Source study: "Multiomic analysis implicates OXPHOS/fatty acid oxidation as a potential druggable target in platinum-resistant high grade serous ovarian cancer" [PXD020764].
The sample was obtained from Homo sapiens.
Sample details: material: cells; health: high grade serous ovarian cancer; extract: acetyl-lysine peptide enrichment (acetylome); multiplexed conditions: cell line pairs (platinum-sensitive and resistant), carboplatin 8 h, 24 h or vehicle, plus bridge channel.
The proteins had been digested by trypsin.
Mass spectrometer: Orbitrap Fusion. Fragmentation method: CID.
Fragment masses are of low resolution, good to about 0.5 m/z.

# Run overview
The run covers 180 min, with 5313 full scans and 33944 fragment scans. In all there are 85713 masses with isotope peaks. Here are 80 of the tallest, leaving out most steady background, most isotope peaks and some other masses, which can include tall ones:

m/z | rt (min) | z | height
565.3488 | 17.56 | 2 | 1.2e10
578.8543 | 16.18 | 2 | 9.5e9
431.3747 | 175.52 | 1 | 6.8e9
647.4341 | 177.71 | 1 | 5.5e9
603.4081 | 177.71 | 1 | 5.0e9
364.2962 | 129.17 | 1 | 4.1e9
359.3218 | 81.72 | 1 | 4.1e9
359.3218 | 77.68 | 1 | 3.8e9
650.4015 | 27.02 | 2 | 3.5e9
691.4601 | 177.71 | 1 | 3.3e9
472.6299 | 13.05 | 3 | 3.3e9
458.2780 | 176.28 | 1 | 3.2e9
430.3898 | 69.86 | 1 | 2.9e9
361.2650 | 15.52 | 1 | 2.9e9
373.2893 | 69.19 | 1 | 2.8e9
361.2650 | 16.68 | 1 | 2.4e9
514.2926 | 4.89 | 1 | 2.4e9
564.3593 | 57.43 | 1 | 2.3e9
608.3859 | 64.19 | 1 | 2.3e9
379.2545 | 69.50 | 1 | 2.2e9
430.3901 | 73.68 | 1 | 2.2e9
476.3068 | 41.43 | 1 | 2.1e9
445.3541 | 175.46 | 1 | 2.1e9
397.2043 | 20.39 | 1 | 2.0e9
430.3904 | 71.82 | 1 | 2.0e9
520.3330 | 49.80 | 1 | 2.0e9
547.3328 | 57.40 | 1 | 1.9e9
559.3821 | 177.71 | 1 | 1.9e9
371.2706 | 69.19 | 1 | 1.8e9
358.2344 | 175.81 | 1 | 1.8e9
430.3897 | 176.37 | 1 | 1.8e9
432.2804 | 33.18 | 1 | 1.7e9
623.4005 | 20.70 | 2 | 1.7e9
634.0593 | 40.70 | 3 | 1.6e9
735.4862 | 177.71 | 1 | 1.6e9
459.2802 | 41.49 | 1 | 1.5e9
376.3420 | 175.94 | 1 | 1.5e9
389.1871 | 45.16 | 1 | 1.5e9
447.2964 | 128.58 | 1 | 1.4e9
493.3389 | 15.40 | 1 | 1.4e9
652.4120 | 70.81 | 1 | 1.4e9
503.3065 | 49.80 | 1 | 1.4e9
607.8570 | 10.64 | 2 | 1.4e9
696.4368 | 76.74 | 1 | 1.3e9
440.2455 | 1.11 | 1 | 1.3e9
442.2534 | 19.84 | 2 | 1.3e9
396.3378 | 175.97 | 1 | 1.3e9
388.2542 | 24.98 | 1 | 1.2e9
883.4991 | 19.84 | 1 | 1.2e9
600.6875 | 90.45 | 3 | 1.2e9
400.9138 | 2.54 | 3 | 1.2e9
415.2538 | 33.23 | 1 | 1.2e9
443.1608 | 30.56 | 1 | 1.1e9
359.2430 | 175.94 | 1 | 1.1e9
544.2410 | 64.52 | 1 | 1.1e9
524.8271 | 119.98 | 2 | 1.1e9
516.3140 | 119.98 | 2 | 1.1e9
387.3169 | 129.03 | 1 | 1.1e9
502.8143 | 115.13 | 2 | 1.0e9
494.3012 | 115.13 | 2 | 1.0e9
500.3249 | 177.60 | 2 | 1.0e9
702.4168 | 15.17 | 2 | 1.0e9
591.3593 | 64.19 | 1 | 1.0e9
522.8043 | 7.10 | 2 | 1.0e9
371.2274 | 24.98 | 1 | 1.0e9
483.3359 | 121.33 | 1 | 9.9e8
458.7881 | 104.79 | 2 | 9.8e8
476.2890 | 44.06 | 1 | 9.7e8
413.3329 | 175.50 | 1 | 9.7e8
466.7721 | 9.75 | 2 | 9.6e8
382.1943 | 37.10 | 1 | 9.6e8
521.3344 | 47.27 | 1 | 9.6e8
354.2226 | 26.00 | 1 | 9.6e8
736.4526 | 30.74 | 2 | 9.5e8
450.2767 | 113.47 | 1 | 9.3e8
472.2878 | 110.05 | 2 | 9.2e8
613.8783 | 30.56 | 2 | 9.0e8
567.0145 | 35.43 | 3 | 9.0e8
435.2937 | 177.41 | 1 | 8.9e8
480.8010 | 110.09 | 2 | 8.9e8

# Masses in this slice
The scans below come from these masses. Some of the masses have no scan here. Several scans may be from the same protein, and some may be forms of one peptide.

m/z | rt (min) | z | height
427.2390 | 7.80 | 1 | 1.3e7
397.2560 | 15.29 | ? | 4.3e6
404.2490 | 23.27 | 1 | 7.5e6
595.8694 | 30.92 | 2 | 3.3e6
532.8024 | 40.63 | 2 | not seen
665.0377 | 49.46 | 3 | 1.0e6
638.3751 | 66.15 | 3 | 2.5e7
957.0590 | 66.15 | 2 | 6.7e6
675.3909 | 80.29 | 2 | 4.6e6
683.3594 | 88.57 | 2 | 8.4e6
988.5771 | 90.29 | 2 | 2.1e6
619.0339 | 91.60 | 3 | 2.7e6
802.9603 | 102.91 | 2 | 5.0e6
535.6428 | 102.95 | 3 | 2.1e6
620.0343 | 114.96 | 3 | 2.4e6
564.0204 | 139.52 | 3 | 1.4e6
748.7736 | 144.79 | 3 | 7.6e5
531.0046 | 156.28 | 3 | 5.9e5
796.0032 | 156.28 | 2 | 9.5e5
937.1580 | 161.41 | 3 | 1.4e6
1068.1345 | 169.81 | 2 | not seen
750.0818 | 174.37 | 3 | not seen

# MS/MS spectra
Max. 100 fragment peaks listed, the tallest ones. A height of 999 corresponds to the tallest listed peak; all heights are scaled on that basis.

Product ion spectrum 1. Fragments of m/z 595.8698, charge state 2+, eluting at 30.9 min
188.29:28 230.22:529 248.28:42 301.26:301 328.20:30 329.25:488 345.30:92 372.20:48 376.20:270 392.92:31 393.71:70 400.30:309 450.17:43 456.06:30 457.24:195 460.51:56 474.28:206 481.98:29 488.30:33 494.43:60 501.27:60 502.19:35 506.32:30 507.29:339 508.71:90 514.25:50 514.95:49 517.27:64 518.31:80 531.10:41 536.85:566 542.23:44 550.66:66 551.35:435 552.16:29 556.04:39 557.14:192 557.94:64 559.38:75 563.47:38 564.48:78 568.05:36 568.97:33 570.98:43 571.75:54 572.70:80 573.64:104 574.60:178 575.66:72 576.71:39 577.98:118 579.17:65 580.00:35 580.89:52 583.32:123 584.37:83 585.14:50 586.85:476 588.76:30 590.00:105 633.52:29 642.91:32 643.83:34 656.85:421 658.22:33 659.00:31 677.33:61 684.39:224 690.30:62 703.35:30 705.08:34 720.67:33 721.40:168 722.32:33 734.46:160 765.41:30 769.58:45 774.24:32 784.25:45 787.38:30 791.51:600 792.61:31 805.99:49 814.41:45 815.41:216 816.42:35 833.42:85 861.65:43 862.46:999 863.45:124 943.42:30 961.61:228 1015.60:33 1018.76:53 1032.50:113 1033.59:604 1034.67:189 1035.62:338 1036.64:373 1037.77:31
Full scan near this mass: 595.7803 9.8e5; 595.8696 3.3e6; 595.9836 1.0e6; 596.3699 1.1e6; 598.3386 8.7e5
Sequence: [+229.1629]-VAGGK[+42.0106]MK[+229.1629]
Estimated probability: 0.99
Runners-up: none
From: Probable ATP-dependent RNA helicase DDX47 (DDX47, Q9H0S4)
Ion assignments: {"301.26": "a1", "329.25": "b1", "372.20": "a2", "376.20": "y1", "400.30": "b2", "457.24": "b3", "507.29": "y2", "514.25": "b4", "586.85": "precursor-H2O^2", "677.33": "y3", "684.39": "b5", "734.46": "y4", "791.51": "y5", "792.61": "y5 isotope", "815.41": "b6", "816.42": "b6 isotope", "862.46": "y6", "863.45": "y6 isotope"}

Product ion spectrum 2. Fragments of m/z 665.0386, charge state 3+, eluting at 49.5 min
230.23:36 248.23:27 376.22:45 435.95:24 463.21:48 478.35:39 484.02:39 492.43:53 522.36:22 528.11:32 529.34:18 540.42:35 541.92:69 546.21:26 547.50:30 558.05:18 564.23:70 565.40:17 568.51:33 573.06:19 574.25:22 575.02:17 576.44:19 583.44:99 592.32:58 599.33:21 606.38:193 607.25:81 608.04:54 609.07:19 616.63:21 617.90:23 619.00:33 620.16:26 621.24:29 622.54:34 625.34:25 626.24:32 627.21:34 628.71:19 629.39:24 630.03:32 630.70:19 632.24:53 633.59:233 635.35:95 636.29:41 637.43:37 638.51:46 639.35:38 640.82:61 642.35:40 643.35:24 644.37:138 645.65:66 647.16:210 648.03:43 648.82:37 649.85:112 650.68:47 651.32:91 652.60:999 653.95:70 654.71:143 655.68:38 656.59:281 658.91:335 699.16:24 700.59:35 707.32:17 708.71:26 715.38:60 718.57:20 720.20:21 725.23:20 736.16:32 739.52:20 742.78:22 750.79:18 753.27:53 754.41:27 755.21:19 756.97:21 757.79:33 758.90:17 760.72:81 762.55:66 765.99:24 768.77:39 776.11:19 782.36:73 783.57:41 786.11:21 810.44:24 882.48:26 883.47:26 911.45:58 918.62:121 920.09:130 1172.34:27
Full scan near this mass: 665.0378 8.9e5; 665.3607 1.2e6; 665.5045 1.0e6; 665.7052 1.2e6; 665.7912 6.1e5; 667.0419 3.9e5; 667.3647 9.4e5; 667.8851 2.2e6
Sequence: [+229.1629]-GRPC[+57.0215]K[+42.0106]IVEMSTSK[+229.1629]
Estimated probability: 0.99
Runners-up: none
From: Eukaryotic translation initiation factor 5A-1 (EIF5A, P63241) (or a close relative)
Ion assignments: {"376.22": "y1", "463.21": "y2", "540.42": "b3", "564.23": "y3", "565.40": "y3 isotope", "606.38": "b8^2", "647.16": "y9^2", "651.32": "y4", "658.91": "precursor-H2O^3", "782.36": "y5", "911.45": "y6"}

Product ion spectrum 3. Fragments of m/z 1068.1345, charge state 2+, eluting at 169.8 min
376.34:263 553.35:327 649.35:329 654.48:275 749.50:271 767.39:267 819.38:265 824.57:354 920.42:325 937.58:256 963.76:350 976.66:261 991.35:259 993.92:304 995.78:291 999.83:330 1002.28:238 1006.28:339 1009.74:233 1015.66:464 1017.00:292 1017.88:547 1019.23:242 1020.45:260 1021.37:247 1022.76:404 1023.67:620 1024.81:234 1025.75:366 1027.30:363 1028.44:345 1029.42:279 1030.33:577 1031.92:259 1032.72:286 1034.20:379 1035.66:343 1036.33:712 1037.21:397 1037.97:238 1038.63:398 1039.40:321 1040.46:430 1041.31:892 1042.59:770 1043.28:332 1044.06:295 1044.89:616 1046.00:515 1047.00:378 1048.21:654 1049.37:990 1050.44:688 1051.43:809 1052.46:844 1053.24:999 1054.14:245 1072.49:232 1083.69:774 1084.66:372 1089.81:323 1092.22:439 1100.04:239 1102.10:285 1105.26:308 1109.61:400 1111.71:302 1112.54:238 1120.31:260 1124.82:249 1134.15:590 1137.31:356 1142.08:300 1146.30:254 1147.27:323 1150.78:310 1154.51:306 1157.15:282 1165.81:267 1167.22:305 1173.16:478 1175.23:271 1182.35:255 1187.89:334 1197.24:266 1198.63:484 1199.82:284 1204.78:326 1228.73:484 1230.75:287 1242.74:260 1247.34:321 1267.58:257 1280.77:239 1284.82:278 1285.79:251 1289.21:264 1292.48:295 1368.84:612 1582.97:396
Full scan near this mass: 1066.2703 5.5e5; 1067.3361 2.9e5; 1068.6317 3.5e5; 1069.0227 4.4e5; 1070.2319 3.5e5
Sequence: [+229.1629]-PLLTLGLDYTGISWK[+229.1629]
Estimated probability: 0.90
Runners-up: none
From: Xaa-Pro aminopeptidase 1 (XPNPEP1, Q9NQW7)
Ion assignments: {"376.34": "y1", "553.35": "b3", "649.35": "y3", "654.48": "b4", "749.50": "b5-H2O", "767.39": "b5", "819.38": "y5", "824.57": "b6", "920.42": "y6", "937.58": "b7", "1083.69": "y7", "1084.66": "y7 isotope", "1198.63": "y8", "1199.82": "y8 isotope", "1368.84": "y10", "1582.97": "y12"}

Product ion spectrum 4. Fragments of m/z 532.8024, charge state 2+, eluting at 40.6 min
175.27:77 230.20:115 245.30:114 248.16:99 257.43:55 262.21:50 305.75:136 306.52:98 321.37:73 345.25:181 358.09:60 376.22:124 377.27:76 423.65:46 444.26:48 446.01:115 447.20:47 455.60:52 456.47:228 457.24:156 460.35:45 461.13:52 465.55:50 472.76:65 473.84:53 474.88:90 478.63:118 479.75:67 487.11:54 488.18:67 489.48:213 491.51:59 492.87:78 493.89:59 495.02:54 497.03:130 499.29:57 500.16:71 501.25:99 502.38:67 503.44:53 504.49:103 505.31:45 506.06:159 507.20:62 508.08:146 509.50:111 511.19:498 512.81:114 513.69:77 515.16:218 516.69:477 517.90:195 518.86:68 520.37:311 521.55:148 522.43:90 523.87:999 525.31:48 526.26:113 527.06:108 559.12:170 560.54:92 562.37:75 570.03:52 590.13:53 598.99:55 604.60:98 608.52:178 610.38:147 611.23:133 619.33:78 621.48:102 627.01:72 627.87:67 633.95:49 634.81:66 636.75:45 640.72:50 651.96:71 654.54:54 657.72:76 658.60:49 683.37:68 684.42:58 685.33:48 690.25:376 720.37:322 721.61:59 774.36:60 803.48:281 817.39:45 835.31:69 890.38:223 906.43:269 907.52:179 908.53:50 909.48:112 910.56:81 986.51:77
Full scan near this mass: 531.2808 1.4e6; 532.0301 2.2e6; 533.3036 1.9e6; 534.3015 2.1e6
Sequence: [+229.1629]-DTLMISR
Estimated probability: 0.65
Runners-up: none
Ion assignments: {"262.21": "y2", "345.25": "b1", "358.09": "y3-NH3", "446.01": "b2", "447.20": "b2 isotope", "488.18": "y4-H2O", "506.06": "y4", "507.20": "y4 isotope", "523.87": "precursor-H2O^2", "559.12": "b3", "619.33": "y5", "690.25": "b4", "720.37": "y6", "803.48": "b5", "890.38": "b6"}

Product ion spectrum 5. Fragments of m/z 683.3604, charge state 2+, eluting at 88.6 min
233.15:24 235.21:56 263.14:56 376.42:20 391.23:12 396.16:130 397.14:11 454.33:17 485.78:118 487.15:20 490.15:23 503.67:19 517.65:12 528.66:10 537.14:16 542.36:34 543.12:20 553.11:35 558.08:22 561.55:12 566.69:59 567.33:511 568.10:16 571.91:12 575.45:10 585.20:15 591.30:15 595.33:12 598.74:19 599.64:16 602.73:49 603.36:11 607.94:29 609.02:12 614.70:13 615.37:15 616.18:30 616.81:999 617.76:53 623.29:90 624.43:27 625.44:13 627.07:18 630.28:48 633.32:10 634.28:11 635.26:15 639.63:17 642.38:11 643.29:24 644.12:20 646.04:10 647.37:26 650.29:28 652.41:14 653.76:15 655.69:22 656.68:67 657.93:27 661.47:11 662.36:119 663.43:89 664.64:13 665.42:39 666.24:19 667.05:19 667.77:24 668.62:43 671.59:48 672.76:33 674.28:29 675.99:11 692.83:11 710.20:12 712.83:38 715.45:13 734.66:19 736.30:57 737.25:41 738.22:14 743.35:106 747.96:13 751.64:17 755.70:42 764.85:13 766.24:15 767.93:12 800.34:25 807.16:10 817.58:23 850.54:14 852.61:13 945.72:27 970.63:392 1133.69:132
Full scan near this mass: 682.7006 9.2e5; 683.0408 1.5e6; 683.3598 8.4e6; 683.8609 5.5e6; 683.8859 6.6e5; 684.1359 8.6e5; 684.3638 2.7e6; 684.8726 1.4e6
Sequence: [+229.1629]-DGDILGK[+42.0106]YVD
Estimated probability: 0.99
Runners-up: none
From: 10 kDa heat shock protein, mitochondrial (HSPE1, P61604)
Ion assignments: {"233.15": "y2", "396.16": "y3", "397.14": "y3 isotope", "485.78": "b7^2", "567.33": "b8^2", "616.81": "b9^2", "623.29": "y5", "624.43": "y5 isotope", "630.28": "b4", "736.30": "y6", "743.35": "b5", "800.34": "b6", "970.63": "b7", "1133.69": "b8"}

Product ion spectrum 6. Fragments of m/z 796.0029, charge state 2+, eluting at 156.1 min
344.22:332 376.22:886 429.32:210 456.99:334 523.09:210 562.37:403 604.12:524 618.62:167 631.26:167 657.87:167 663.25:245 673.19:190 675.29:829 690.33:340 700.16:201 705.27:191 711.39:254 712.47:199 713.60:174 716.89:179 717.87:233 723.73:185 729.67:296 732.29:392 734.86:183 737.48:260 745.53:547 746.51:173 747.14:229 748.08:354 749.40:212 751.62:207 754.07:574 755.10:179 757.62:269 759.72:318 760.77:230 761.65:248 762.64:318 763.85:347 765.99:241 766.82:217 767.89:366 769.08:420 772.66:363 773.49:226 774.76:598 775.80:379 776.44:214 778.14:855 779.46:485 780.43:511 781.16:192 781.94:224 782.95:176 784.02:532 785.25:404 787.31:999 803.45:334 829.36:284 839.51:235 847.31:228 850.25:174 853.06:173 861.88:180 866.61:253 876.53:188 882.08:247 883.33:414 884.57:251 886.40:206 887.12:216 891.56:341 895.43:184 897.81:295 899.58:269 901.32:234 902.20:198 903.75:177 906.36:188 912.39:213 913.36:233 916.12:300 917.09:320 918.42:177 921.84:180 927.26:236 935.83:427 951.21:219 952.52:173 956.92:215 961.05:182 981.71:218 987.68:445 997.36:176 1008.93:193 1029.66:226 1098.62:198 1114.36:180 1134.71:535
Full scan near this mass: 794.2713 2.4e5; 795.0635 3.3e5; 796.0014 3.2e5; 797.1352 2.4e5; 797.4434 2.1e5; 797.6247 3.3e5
Sequence: [+229.1629]-NIFAILQSVK[+229.1629]
Estimated probability: 0.99
Runners-up: none
From: Parafibromin (CDC73, Q6P1J9)
Ion assignments: {"344.22": "b1", "376.22": "y1", "429.32": "a2", "562.37": "y3", "675.29": "b4", "690.33": "y4", "787.31": "precursor-H2O^2", "803.45": "y5", "987.68": "y7", "1029.66": "b7", "1098.62": "b8-H2O", "1134.71": "y8"}

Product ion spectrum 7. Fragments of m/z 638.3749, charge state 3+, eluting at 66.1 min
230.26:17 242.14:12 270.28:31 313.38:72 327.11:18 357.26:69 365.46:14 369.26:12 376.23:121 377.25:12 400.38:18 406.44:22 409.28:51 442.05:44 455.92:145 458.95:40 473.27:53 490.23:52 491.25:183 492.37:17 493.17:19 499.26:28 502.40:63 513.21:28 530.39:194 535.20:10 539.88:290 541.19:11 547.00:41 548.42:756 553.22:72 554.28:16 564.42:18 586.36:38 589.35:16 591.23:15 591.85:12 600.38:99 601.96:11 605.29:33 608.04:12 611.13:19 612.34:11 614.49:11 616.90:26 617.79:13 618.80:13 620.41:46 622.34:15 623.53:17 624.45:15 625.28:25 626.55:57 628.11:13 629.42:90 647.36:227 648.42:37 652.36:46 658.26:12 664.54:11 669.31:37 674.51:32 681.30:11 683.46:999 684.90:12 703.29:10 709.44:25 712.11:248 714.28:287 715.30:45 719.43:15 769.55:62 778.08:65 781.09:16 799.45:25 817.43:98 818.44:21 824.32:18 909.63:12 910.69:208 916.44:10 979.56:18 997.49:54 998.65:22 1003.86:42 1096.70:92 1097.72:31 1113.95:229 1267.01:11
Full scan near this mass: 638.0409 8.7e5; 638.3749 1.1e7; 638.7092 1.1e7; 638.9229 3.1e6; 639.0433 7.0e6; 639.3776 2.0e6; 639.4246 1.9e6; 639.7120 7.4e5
Sequence: [+229.1629]-GGEIQPVSVK[+42.0106]VGDK[+229.1629]
Estimated probability: 0.99
Runners-up: none
From: 10 kDa heat shock protein, mitochondrial (HSPE1, P61604)
Ion assignments: {"376.23": "y1", "377.25": "y1 isotope", "409.28": "y5^2", "455.92": "b7^2", "458.95": "y6^2", "490.23": "b8-H2O^2", "491.25": "y2", "492.37": "y2 isotope", "499.26": "b8^2", "502.40": "y7^2", "539.88": "b9-H2O^2", "548.42": "y3", "586.36": "b4", "600.38": "y9^2", "629.42": "y4-H2O", "647.36": "y4", "648.42": "y4 isotope", "674.51": "b11-H2O^2", "683.46": "b11^2", "712.11": "b12^2 or y11-H2O^2", "714.28": "b5", "715.30": "b5 isotope", "769.55": "b13^2", "799.45": "y5-H2O", "817.43": "y5", "818.44": "y5 isotope", "997.49": "b8", "998.65": "b8 isotope", "1096.70": "b9", "1097.72": "b9 isotope"}

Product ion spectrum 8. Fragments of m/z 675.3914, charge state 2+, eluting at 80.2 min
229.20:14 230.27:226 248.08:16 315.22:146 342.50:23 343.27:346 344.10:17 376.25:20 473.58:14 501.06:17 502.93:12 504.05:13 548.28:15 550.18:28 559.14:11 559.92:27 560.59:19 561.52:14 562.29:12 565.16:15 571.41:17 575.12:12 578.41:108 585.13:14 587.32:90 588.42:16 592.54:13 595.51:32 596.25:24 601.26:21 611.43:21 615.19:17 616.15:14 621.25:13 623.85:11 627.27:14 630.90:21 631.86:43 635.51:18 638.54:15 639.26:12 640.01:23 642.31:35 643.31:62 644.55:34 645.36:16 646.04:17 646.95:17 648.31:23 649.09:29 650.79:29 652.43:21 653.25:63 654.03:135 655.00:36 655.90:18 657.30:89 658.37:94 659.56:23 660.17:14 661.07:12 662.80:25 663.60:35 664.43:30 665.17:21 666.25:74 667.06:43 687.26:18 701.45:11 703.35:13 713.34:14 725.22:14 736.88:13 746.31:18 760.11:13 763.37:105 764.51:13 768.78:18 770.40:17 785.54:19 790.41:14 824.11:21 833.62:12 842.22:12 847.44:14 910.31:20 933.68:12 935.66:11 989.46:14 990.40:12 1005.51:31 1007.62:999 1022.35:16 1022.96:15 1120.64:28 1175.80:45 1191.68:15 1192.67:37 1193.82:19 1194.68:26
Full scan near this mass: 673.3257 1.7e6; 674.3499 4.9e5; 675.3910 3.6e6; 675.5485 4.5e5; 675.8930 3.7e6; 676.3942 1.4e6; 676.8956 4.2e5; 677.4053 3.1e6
Sequence: [+229.1629]-LPFPTGYK[+42.0106]R
Estimated probability: 0.99
Runners-up: none
From: Protein SPT2 homolog (SPTY2D1, Q68D10)
Ion assignments: {"315.22": "a1", "343.27": "b1", "587.32": "b3", "588.42": "b3 isotope", "648.31": "y5-H2O", "763.37": "y6", "764.51": "y6 isotope", "1005.51": "b7", "1007.62": "y8", "1175.80": "b8"}

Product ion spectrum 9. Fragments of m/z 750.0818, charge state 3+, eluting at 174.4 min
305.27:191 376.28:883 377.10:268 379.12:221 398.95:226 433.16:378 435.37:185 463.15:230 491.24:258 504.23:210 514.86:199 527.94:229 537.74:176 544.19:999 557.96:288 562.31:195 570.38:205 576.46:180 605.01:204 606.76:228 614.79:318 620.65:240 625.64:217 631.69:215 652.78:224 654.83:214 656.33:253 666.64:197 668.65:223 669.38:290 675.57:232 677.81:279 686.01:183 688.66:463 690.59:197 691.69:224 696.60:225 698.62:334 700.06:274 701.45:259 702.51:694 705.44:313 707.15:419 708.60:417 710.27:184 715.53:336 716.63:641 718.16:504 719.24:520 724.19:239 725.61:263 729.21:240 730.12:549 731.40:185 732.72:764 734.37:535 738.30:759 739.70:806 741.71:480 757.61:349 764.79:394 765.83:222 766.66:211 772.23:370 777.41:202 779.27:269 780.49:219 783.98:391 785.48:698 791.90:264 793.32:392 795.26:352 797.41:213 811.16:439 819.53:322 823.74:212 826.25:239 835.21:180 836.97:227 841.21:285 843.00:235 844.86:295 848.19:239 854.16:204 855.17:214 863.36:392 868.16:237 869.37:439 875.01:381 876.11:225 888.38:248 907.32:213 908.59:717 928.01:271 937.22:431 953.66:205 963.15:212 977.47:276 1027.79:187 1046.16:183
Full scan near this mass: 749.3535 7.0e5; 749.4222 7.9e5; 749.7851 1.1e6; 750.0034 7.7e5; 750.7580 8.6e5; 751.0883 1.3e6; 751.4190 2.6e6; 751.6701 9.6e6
Sequence: no confident match

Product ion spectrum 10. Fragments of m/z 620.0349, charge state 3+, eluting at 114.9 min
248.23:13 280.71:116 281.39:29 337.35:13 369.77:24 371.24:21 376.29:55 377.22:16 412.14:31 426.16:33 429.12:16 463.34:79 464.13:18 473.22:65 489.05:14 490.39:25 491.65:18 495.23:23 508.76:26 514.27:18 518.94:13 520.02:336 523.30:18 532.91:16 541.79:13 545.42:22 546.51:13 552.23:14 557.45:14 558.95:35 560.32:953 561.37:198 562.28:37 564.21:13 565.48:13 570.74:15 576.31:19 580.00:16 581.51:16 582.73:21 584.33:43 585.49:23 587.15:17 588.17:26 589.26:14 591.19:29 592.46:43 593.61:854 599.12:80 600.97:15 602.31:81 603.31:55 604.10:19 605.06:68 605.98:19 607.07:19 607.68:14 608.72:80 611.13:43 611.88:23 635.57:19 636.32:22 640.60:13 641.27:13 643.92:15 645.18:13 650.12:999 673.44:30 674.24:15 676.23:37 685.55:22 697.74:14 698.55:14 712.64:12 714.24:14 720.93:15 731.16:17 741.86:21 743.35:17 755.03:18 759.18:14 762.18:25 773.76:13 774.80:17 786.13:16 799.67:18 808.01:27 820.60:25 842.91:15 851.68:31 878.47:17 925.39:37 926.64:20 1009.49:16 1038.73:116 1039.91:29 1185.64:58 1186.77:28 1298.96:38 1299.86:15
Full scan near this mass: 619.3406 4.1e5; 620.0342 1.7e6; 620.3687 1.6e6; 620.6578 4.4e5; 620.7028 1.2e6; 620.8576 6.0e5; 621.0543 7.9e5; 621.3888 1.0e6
Sequence: [+229.1629]-LQQYYIFIPSK[+229.1629]
Estimated probability: 0.99
Runners-up: none
From: Probable ATP-dependent RNA helicase DDX47 (DDX47, Q9H0S4)
Ion assignments: {"280.71": "y3^2", "376.29": "y1", "377.22": "y1 isotope", "520.02": "b6^2", "560.32": "y3", "561.37": "y3 isotope", "584.33": "b7-H2O^2", "593.61": "b7^2", "650.12": "b8^2", "673.44": "y4", "674.24": "y4 isotope", "820.60": "y5", "925.39": "b5", "1038.73": "b6", "1039.91": "b6 isotope", "1185.64": "b7", "1186.77": "b7 isotope"}

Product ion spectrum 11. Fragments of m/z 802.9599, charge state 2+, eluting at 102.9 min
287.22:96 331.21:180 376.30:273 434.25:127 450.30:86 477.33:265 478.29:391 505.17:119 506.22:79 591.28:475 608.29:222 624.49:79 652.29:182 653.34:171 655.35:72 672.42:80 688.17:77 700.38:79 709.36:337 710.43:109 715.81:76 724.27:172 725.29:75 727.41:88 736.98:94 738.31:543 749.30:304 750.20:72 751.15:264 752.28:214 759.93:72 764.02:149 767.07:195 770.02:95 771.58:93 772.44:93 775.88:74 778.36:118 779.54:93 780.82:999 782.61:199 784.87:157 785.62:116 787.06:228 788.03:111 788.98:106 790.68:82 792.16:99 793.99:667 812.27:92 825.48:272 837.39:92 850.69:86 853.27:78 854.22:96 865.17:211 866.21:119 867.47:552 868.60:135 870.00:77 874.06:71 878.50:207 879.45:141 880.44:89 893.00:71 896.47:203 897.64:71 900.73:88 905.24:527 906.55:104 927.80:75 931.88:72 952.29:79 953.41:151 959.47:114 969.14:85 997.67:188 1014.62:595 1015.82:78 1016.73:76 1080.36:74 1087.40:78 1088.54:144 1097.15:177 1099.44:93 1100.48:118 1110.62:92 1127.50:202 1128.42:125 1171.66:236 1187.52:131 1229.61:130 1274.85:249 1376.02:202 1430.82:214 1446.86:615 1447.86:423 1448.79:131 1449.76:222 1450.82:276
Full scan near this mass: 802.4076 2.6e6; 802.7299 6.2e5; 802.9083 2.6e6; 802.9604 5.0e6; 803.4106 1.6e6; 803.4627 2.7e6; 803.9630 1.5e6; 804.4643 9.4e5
Sequence: [+229.1629]-TFLFSATMTK[+229.1629]
Estimated probability: 0.99
Runners-up: none
From: Probable ATP-dependent RNA helicase DDX47 (DDX47, Q9H0S4)
Ion assignments: {"331.21": "b1", "376.30": "y1", "434.25": "y6^2", "450.30": "a2", "477.33": "y2", "478.29": "b2", "591.28": "b3", "608.29": "y3", "709.36": "y4", "738.31": "b4", "793.99": "precursor-H2O^2", "825.48": "b5", "867.47": "y6", "868.60": "y6 isotope", "878.50": "b6-H2O", "879.45": "b6-H2O isotope", "896.47": "b6", "897.64": "b6 isotope", "997.67": "b7", "1014.62": "y7", "1110.62": "b8-H2O or y8-NH3", "1127.50": "y8", "1128.42": "y8 isotope", "1229.61": "b9", "1274.85": "y9"}

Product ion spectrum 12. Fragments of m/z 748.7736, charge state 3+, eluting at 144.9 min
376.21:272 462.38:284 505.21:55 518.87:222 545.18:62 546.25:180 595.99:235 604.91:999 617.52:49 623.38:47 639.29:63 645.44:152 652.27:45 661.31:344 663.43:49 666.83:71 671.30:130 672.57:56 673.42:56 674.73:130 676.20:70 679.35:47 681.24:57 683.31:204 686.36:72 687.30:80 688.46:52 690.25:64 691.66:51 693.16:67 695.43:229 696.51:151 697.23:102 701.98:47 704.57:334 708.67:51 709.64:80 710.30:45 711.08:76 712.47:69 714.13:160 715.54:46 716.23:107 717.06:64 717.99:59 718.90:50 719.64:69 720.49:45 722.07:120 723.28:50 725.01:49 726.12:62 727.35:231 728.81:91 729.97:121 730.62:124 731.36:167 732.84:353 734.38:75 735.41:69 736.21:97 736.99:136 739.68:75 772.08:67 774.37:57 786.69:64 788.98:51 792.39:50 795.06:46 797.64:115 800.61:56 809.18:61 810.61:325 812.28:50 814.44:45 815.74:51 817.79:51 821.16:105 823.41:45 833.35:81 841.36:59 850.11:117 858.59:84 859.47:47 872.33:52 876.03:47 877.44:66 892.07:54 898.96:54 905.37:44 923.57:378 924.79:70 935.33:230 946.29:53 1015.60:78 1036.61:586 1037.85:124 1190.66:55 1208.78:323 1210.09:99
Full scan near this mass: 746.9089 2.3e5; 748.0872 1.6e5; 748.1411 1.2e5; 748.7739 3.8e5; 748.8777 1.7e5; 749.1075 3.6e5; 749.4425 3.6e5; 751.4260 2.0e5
Sequence: [+229.1629]-VGVDPLIIPTDYWK[+42.0106]K[+229.1629]
Estimated probability: 0.99
Runners-up: none
From: Xaa-Pro aminopeptidase 1 (XPNPEP1, Q9NQW7)
Ion assignments: {"376.21": "y1", "462.38": "b7^2", "518.87": "b8^2", "546.25": "y2", "595.99": "y7-H2O^2", "604.91": "y7^2", "661.31": "y8^2", "697.23": "b5", "810.61": "b6", "850.11": "b13^2", "923.57": "b7", "935.33": "b14^2", "1036.61": "b8", "1208.78": "y7"}

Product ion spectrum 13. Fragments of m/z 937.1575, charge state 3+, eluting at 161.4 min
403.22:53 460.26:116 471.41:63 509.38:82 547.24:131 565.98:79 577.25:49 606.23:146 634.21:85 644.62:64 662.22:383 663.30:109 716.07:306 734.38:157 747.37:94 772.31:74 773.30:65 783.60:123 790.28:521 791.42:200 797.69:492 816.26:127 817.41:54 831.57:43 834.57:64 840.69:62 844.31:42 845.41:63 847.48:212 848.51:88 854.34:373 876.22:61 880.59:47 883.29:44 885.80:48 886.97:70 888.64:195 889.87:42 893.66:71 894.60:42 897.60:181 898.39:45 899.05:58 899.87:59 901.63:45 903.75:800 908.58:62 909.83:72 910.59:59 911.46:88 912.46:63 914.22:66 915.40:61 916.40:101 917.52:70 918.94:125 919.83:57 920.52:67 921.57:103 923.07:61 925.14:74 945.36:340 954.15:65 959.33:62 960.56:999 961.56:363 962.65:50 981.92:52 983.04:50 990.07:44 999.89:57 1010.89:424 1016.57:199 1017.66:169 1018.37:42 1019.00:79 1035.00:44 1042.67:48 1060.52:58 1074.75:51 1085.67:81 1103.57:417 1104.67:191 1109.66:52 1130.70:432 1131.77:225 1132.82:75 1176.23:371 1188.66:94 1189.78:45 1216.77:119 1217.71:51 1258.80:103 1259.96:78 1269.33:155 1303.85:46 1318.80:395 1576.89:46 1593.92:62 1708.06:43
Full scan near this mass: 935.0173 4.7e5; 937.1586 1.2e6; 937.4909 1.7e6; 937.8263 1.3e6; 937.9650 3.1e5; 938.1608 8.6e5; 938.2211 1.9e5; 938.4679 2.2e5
Sequence: [+229.1629]-NDFQLIGIQDGYLSLLQDSGEVR
Estimated probability: 0.99
Runners-up: none
From: Eukaryotic translation initiation factor 5A-1 (EIF5A, P63241)
Ion assignments: {"403.22": "y3", "460.26": "y4", "547.24": "y5", "606.23": "b3", "662.22": "y6", "663.30": "y6 isotope", "716.07": "b11^2", "734.38": "b4", "790.28": "y7", "791.42": "y7 isotope", "797.69": "b12^2", "840.69": "y15^2", "847.48": "b5", "848.51": "b5 isotope", "854.34": "b13^2", "888.64": "b14-H2O^2 or y16-NH3^2", "897.60": "b14^2", "916.40": "y17-H2O^2", "945.36": "b15-H2O^2", "954.15": "b15^2", "960.56": "b6", "961.56": "b6 isotope", "1010.89": "b16^2", "1016.57": "y9", "1074.75": "b17^2", "1085.67": "y10-H2O", "1103.57": "y10", "1104.67": "y10 isotope", "1130.70": "b8", "1131.77": "b8 isotope", "1176.23": "y21^2", "1216.77": "y11", "1217.71": "y11 isotope", "1258.80": "b9", "1259.96": "b9 isotope", "1593.92": "b12"}

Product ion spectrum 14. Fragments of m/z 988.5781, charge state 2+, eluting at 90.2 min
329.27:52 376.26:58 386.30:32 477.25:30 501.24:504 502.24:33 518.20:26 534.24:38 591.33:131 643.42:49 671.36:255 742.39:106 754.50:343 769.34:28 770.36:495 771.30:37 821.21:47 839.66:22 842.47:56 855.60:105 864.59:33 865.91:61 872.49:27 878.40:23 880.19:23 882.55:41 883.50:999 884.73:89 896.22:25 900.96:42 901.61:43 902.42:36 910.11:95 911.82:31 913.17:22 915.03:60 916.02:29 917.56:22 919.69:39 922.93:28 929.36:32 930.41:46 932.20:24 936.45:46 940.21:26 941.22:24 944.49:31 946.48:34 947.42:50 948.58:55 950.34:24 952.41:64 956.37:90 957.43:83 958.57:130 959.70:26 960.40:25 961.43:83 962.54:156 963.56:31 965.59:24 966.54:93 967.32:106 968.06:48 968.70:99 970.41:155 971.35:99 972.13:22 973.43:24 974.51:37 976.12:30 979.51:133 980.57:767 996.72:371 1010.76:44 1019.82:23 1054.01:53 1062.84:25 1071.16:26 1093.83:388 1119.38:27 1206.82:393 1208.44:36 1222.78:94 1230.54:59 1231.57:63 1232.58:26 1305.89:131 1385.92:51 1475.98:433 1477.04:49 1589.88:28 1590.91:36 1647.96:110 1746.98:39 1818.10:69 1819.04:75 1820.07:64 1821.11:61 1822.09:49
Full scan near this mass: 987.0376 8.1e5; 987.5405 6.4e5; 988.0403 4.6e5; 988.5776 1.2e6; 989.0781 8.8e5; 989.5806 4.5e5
Sequence: [+229.1629]-VGDK[+42.0106]VLLPEYGGTK[+229.1629]
Estimated probability: 0.99
Runners-up: none
From: 10 kDa heat shock protein, mitochondrial (HSPE1, P61604)
Ion assignments: {"329.27": "b1", "376.26": "y1", "386.30": "b2", "477.25": "y2", "501.24": "b3", "502.24": "b3 isotope", "534.24": "y3", "591.33": "y4", "643.42": "a4", "671.36": "b4", "742.39": "a5", "754.50": "y5", "770.36": "b5", "771.30": "b5 isotope", "855.60": "a6", "883.50": "y6 or b6", "962.54": "y7-H2O", "968.70": "a7", "980.57": "y7", "996.72": "b7", "1093.83": "y8 or b8", "1206.82": "y9", "1222.78": "b9", "1305.89": "y10", "1385.92": "b10", "1475.98": "y11", "1477.04": "y11 isotope", "1590.91": "y12", "1647.96": "y13"}

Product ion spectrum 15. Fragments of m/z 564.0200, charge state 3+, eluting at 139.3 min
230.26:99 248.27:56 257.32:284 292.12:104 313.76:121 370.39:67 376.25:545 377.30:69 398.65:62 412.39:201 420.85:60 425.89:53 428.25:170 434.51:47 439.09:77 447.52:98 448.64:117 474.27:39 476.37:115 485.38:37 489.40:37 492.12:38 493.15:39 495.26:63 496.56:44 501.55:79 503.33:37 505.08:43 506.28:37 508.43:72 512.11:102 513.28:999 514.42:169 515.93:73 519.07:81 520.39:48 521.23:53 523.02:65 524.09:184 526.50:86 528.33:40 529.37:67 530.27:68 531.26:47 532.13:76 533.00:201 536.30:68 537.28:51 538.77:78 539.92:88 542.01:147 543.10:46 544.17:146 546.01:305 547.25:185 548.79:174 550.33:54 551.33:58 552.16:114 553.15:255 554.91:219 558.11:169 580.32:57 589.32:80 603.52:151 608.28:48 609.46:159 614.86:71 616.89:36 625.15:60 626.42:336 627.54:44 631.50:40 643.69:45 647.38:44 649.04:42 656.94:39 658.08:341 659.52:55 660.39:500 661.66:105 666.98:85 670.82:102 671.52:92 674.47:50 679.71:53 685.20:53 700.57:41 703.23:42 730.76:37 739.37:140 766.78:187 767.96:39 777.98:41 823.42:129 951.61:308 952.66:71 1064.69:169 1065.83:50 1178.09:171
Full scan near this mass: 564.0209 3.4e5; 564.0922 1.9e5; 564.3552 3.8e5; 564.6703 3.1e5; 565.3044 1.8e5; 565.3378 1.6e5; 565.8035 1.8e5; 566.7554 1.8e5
Sequence: [+229.1629]-LGLFYQLLHK[+229.1629]
Estimated probability: 0.99
Runners-up: none
From: 2-hydroxyacyl-CoA lyase 2 (ILVBL, A1L0T0)
Ion assignments: {"257.32": "y2^2 or b3^2", "313.76": "y3^2", "376.25": "y1", "377.30": "y1 isotope", "412.39": "b5^2", "434.51": "y5^2", "476.37": "b6^2", "485.38": "a3", "513.28": "y2 or b3", "515.93": "y6^2", "524.09": "b7-H2O^2", "533.00": "b7^2", "558.11": "precursor-H2O^3", "589.32": "y7^2 or b8^2", "609.46": "y3-NH3", "626.42": "y3", "627.54": "y3 isotope", "658.08": "b9^2", "660.39": "b4", "674.47": "y9^2", "739.37": "y4", "823.42": "b5", "951.61": "b6", "952.66": "b6 isotope", "1064.69": "b7", "1065.83": "b7 isotope"}

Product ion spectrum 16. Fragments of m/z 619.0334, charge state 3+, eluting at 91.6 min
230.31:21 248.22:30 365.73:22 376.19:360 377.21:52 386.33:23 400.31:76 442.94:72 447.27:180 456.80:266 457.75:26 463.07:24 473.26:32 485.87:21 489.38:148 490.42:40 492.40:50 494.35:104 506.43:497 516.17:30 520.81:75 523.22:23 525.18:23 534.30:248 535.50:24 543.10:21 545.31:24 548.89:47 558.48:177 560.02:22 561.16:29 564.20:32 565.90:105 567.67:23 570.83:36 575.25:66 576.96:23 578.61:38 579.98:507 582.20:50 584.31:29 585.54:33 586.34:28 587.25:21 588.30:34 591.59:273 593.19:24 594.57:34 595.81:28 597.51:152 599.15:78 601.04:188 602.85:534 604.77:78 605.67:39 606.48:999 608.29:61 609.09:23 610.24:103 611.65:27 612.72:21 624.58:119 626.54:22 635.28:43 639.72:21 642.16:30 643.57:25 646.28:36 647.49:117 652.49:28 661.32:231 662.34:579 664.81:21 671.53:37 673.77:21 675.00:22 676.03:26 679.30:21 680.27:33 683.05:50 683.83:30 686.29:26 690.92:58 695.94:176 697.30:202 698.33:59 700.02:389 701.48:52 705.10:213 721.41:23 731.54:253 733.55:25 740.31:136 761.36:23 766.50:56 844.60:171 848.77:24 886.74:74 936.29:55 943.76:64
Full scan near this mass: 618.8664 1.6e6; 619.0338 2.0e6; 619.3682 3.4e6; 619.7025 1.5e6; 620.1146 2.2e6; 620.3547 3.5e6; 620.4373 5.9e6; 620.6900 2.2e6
Sequence: [+229.1629]-LVHGYIVFYSAK[+229.1629]
Estimated probability: 0.99
Runners-up: none
From: Rho GTPase-activating protein 35 (ARHGAP35, Q9NRY4)
Ion assignments: {"376.19": "y1", "377.21": "y1 isotope", "447.27": "y2", "456.80": "b6^2", "506.43": "b7^2", "534.30": "y3", "535.50": "y3 isotope", "579.98": "b8^2", "610.24": "y8^2", "661.32": "b9^2", "695.94": "b10-H2O^2", "697.30": "y4", "698.33": "y4 isotope", "705.10": "b10^2", "731.54": "b11-H2O^2", "740.31": "b11^2"}

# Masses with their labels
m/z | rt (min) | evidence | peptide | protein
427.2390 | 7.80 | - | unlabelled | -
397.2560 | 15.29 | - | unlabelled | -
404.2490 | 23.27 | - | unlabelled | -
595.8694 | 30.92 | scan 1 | [+229.1629]-VAGGK[+42.0106]MK[+229.1629] | DDX47
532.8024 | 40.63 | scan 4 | [+229.1629]-DTLMISR (uncertain) | -
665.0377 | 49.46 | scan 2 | [+229.1629]-GRPC[+57.0215]K[+42.0106]IVEMSTSK[+229.1629] | EIF5A (or a close relative)
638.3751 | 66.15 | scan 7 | [+229.1629]-GGEIQPVSVK[+42.0106]VGDK[+229.1629] | HSPE1
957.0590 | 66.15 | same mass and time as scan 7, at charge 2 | [+229.1629]-GGEIQPVSVK[+42.0106]VGDK[+229.1629] | HSPE1
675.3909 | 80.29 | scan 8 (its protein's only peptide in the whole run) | [+229.1629]-LPFPTGYK[+42.0106]R | SPTY2D1 (rests on one peptide)
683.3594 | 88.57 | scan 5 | [+229.1629]-DGDILGK[+42.0106]YVD | HSPE1
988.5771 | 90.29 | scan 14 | [+229.1629]-VGDK[+42.0106]VLLPEYGGTK[+229.1629] | HSPE1
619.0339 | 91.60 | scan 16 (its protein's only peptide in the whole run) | [+229.1629]-LVHGYIVFYSAK[+229.1629] | ARHGAP35 (rests on one peptide)
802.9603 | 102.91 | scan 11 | [+229.1629]-TFLFSATMTK[+229.1629] | DDX47
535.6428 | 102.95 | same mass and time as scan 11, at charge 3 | [+229.1629]-TFLFSATMTK[+229.1629] | DDX47
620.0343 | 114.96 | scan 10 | [+229.1629]-LQQYYIFIPSK[+229.1629] | DDX47
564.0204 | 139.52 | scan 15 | [+229.1629]-LGLFYQLLHK[+229.1629] | ILVBL
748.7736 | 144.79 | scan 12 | [+229.1629]-VGVDPLIIPTDYWK[+42.0106]K[+229.1629] | XPNPEP1
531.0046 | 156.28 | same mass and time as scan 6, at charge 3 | [+229.1629]-NIFAILQSVK[+229.1629] | CDC73
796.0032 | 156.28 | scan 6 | [+229.1629]-NIFAILQSVK[+229.1629] | CDC73
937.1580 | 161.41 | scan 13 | [+229.1629]-NDFQLIGIQDGYLSLLQDSGEVR | EIF5A
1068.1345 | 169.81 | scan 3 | [+229.1629]-PLLTLGLDYTGISWK[+229.1629] | XPNPEP1
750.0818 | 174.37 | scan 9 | unlabelled | -

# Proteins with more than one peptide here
- Scans 1, 10 and 11: 3 peptides of Probable ATP-dependent RNA helicase DDX47 (DDX47, Q9H0S4). These scans cover residues 201-210, 238-248 and 444-450 of its 455 residues.
- Scans 2 and 13: 2 peptides of Eukaryotic translation initiation factor 5A-1 (EIF5A, P63241). These scans cover residues 35-47 and 87-109 of its 154 residues. 1 of the peptides could also come from a close relative.
- Scans 3 and 12: 2 peptides of Xaa-Pro aminopeptidase 1 (XPNPEP1, Q9NQW7). These scans cover residues 117-131 and 165-179 of its 623 residues.
- Scans 5, 7 and 14: 3 peptides of 10 kDa heat shock protein, mitochondrial (HSPE1, P61604). These scans cover residues 57-80 and 93-102 of its 102 residues.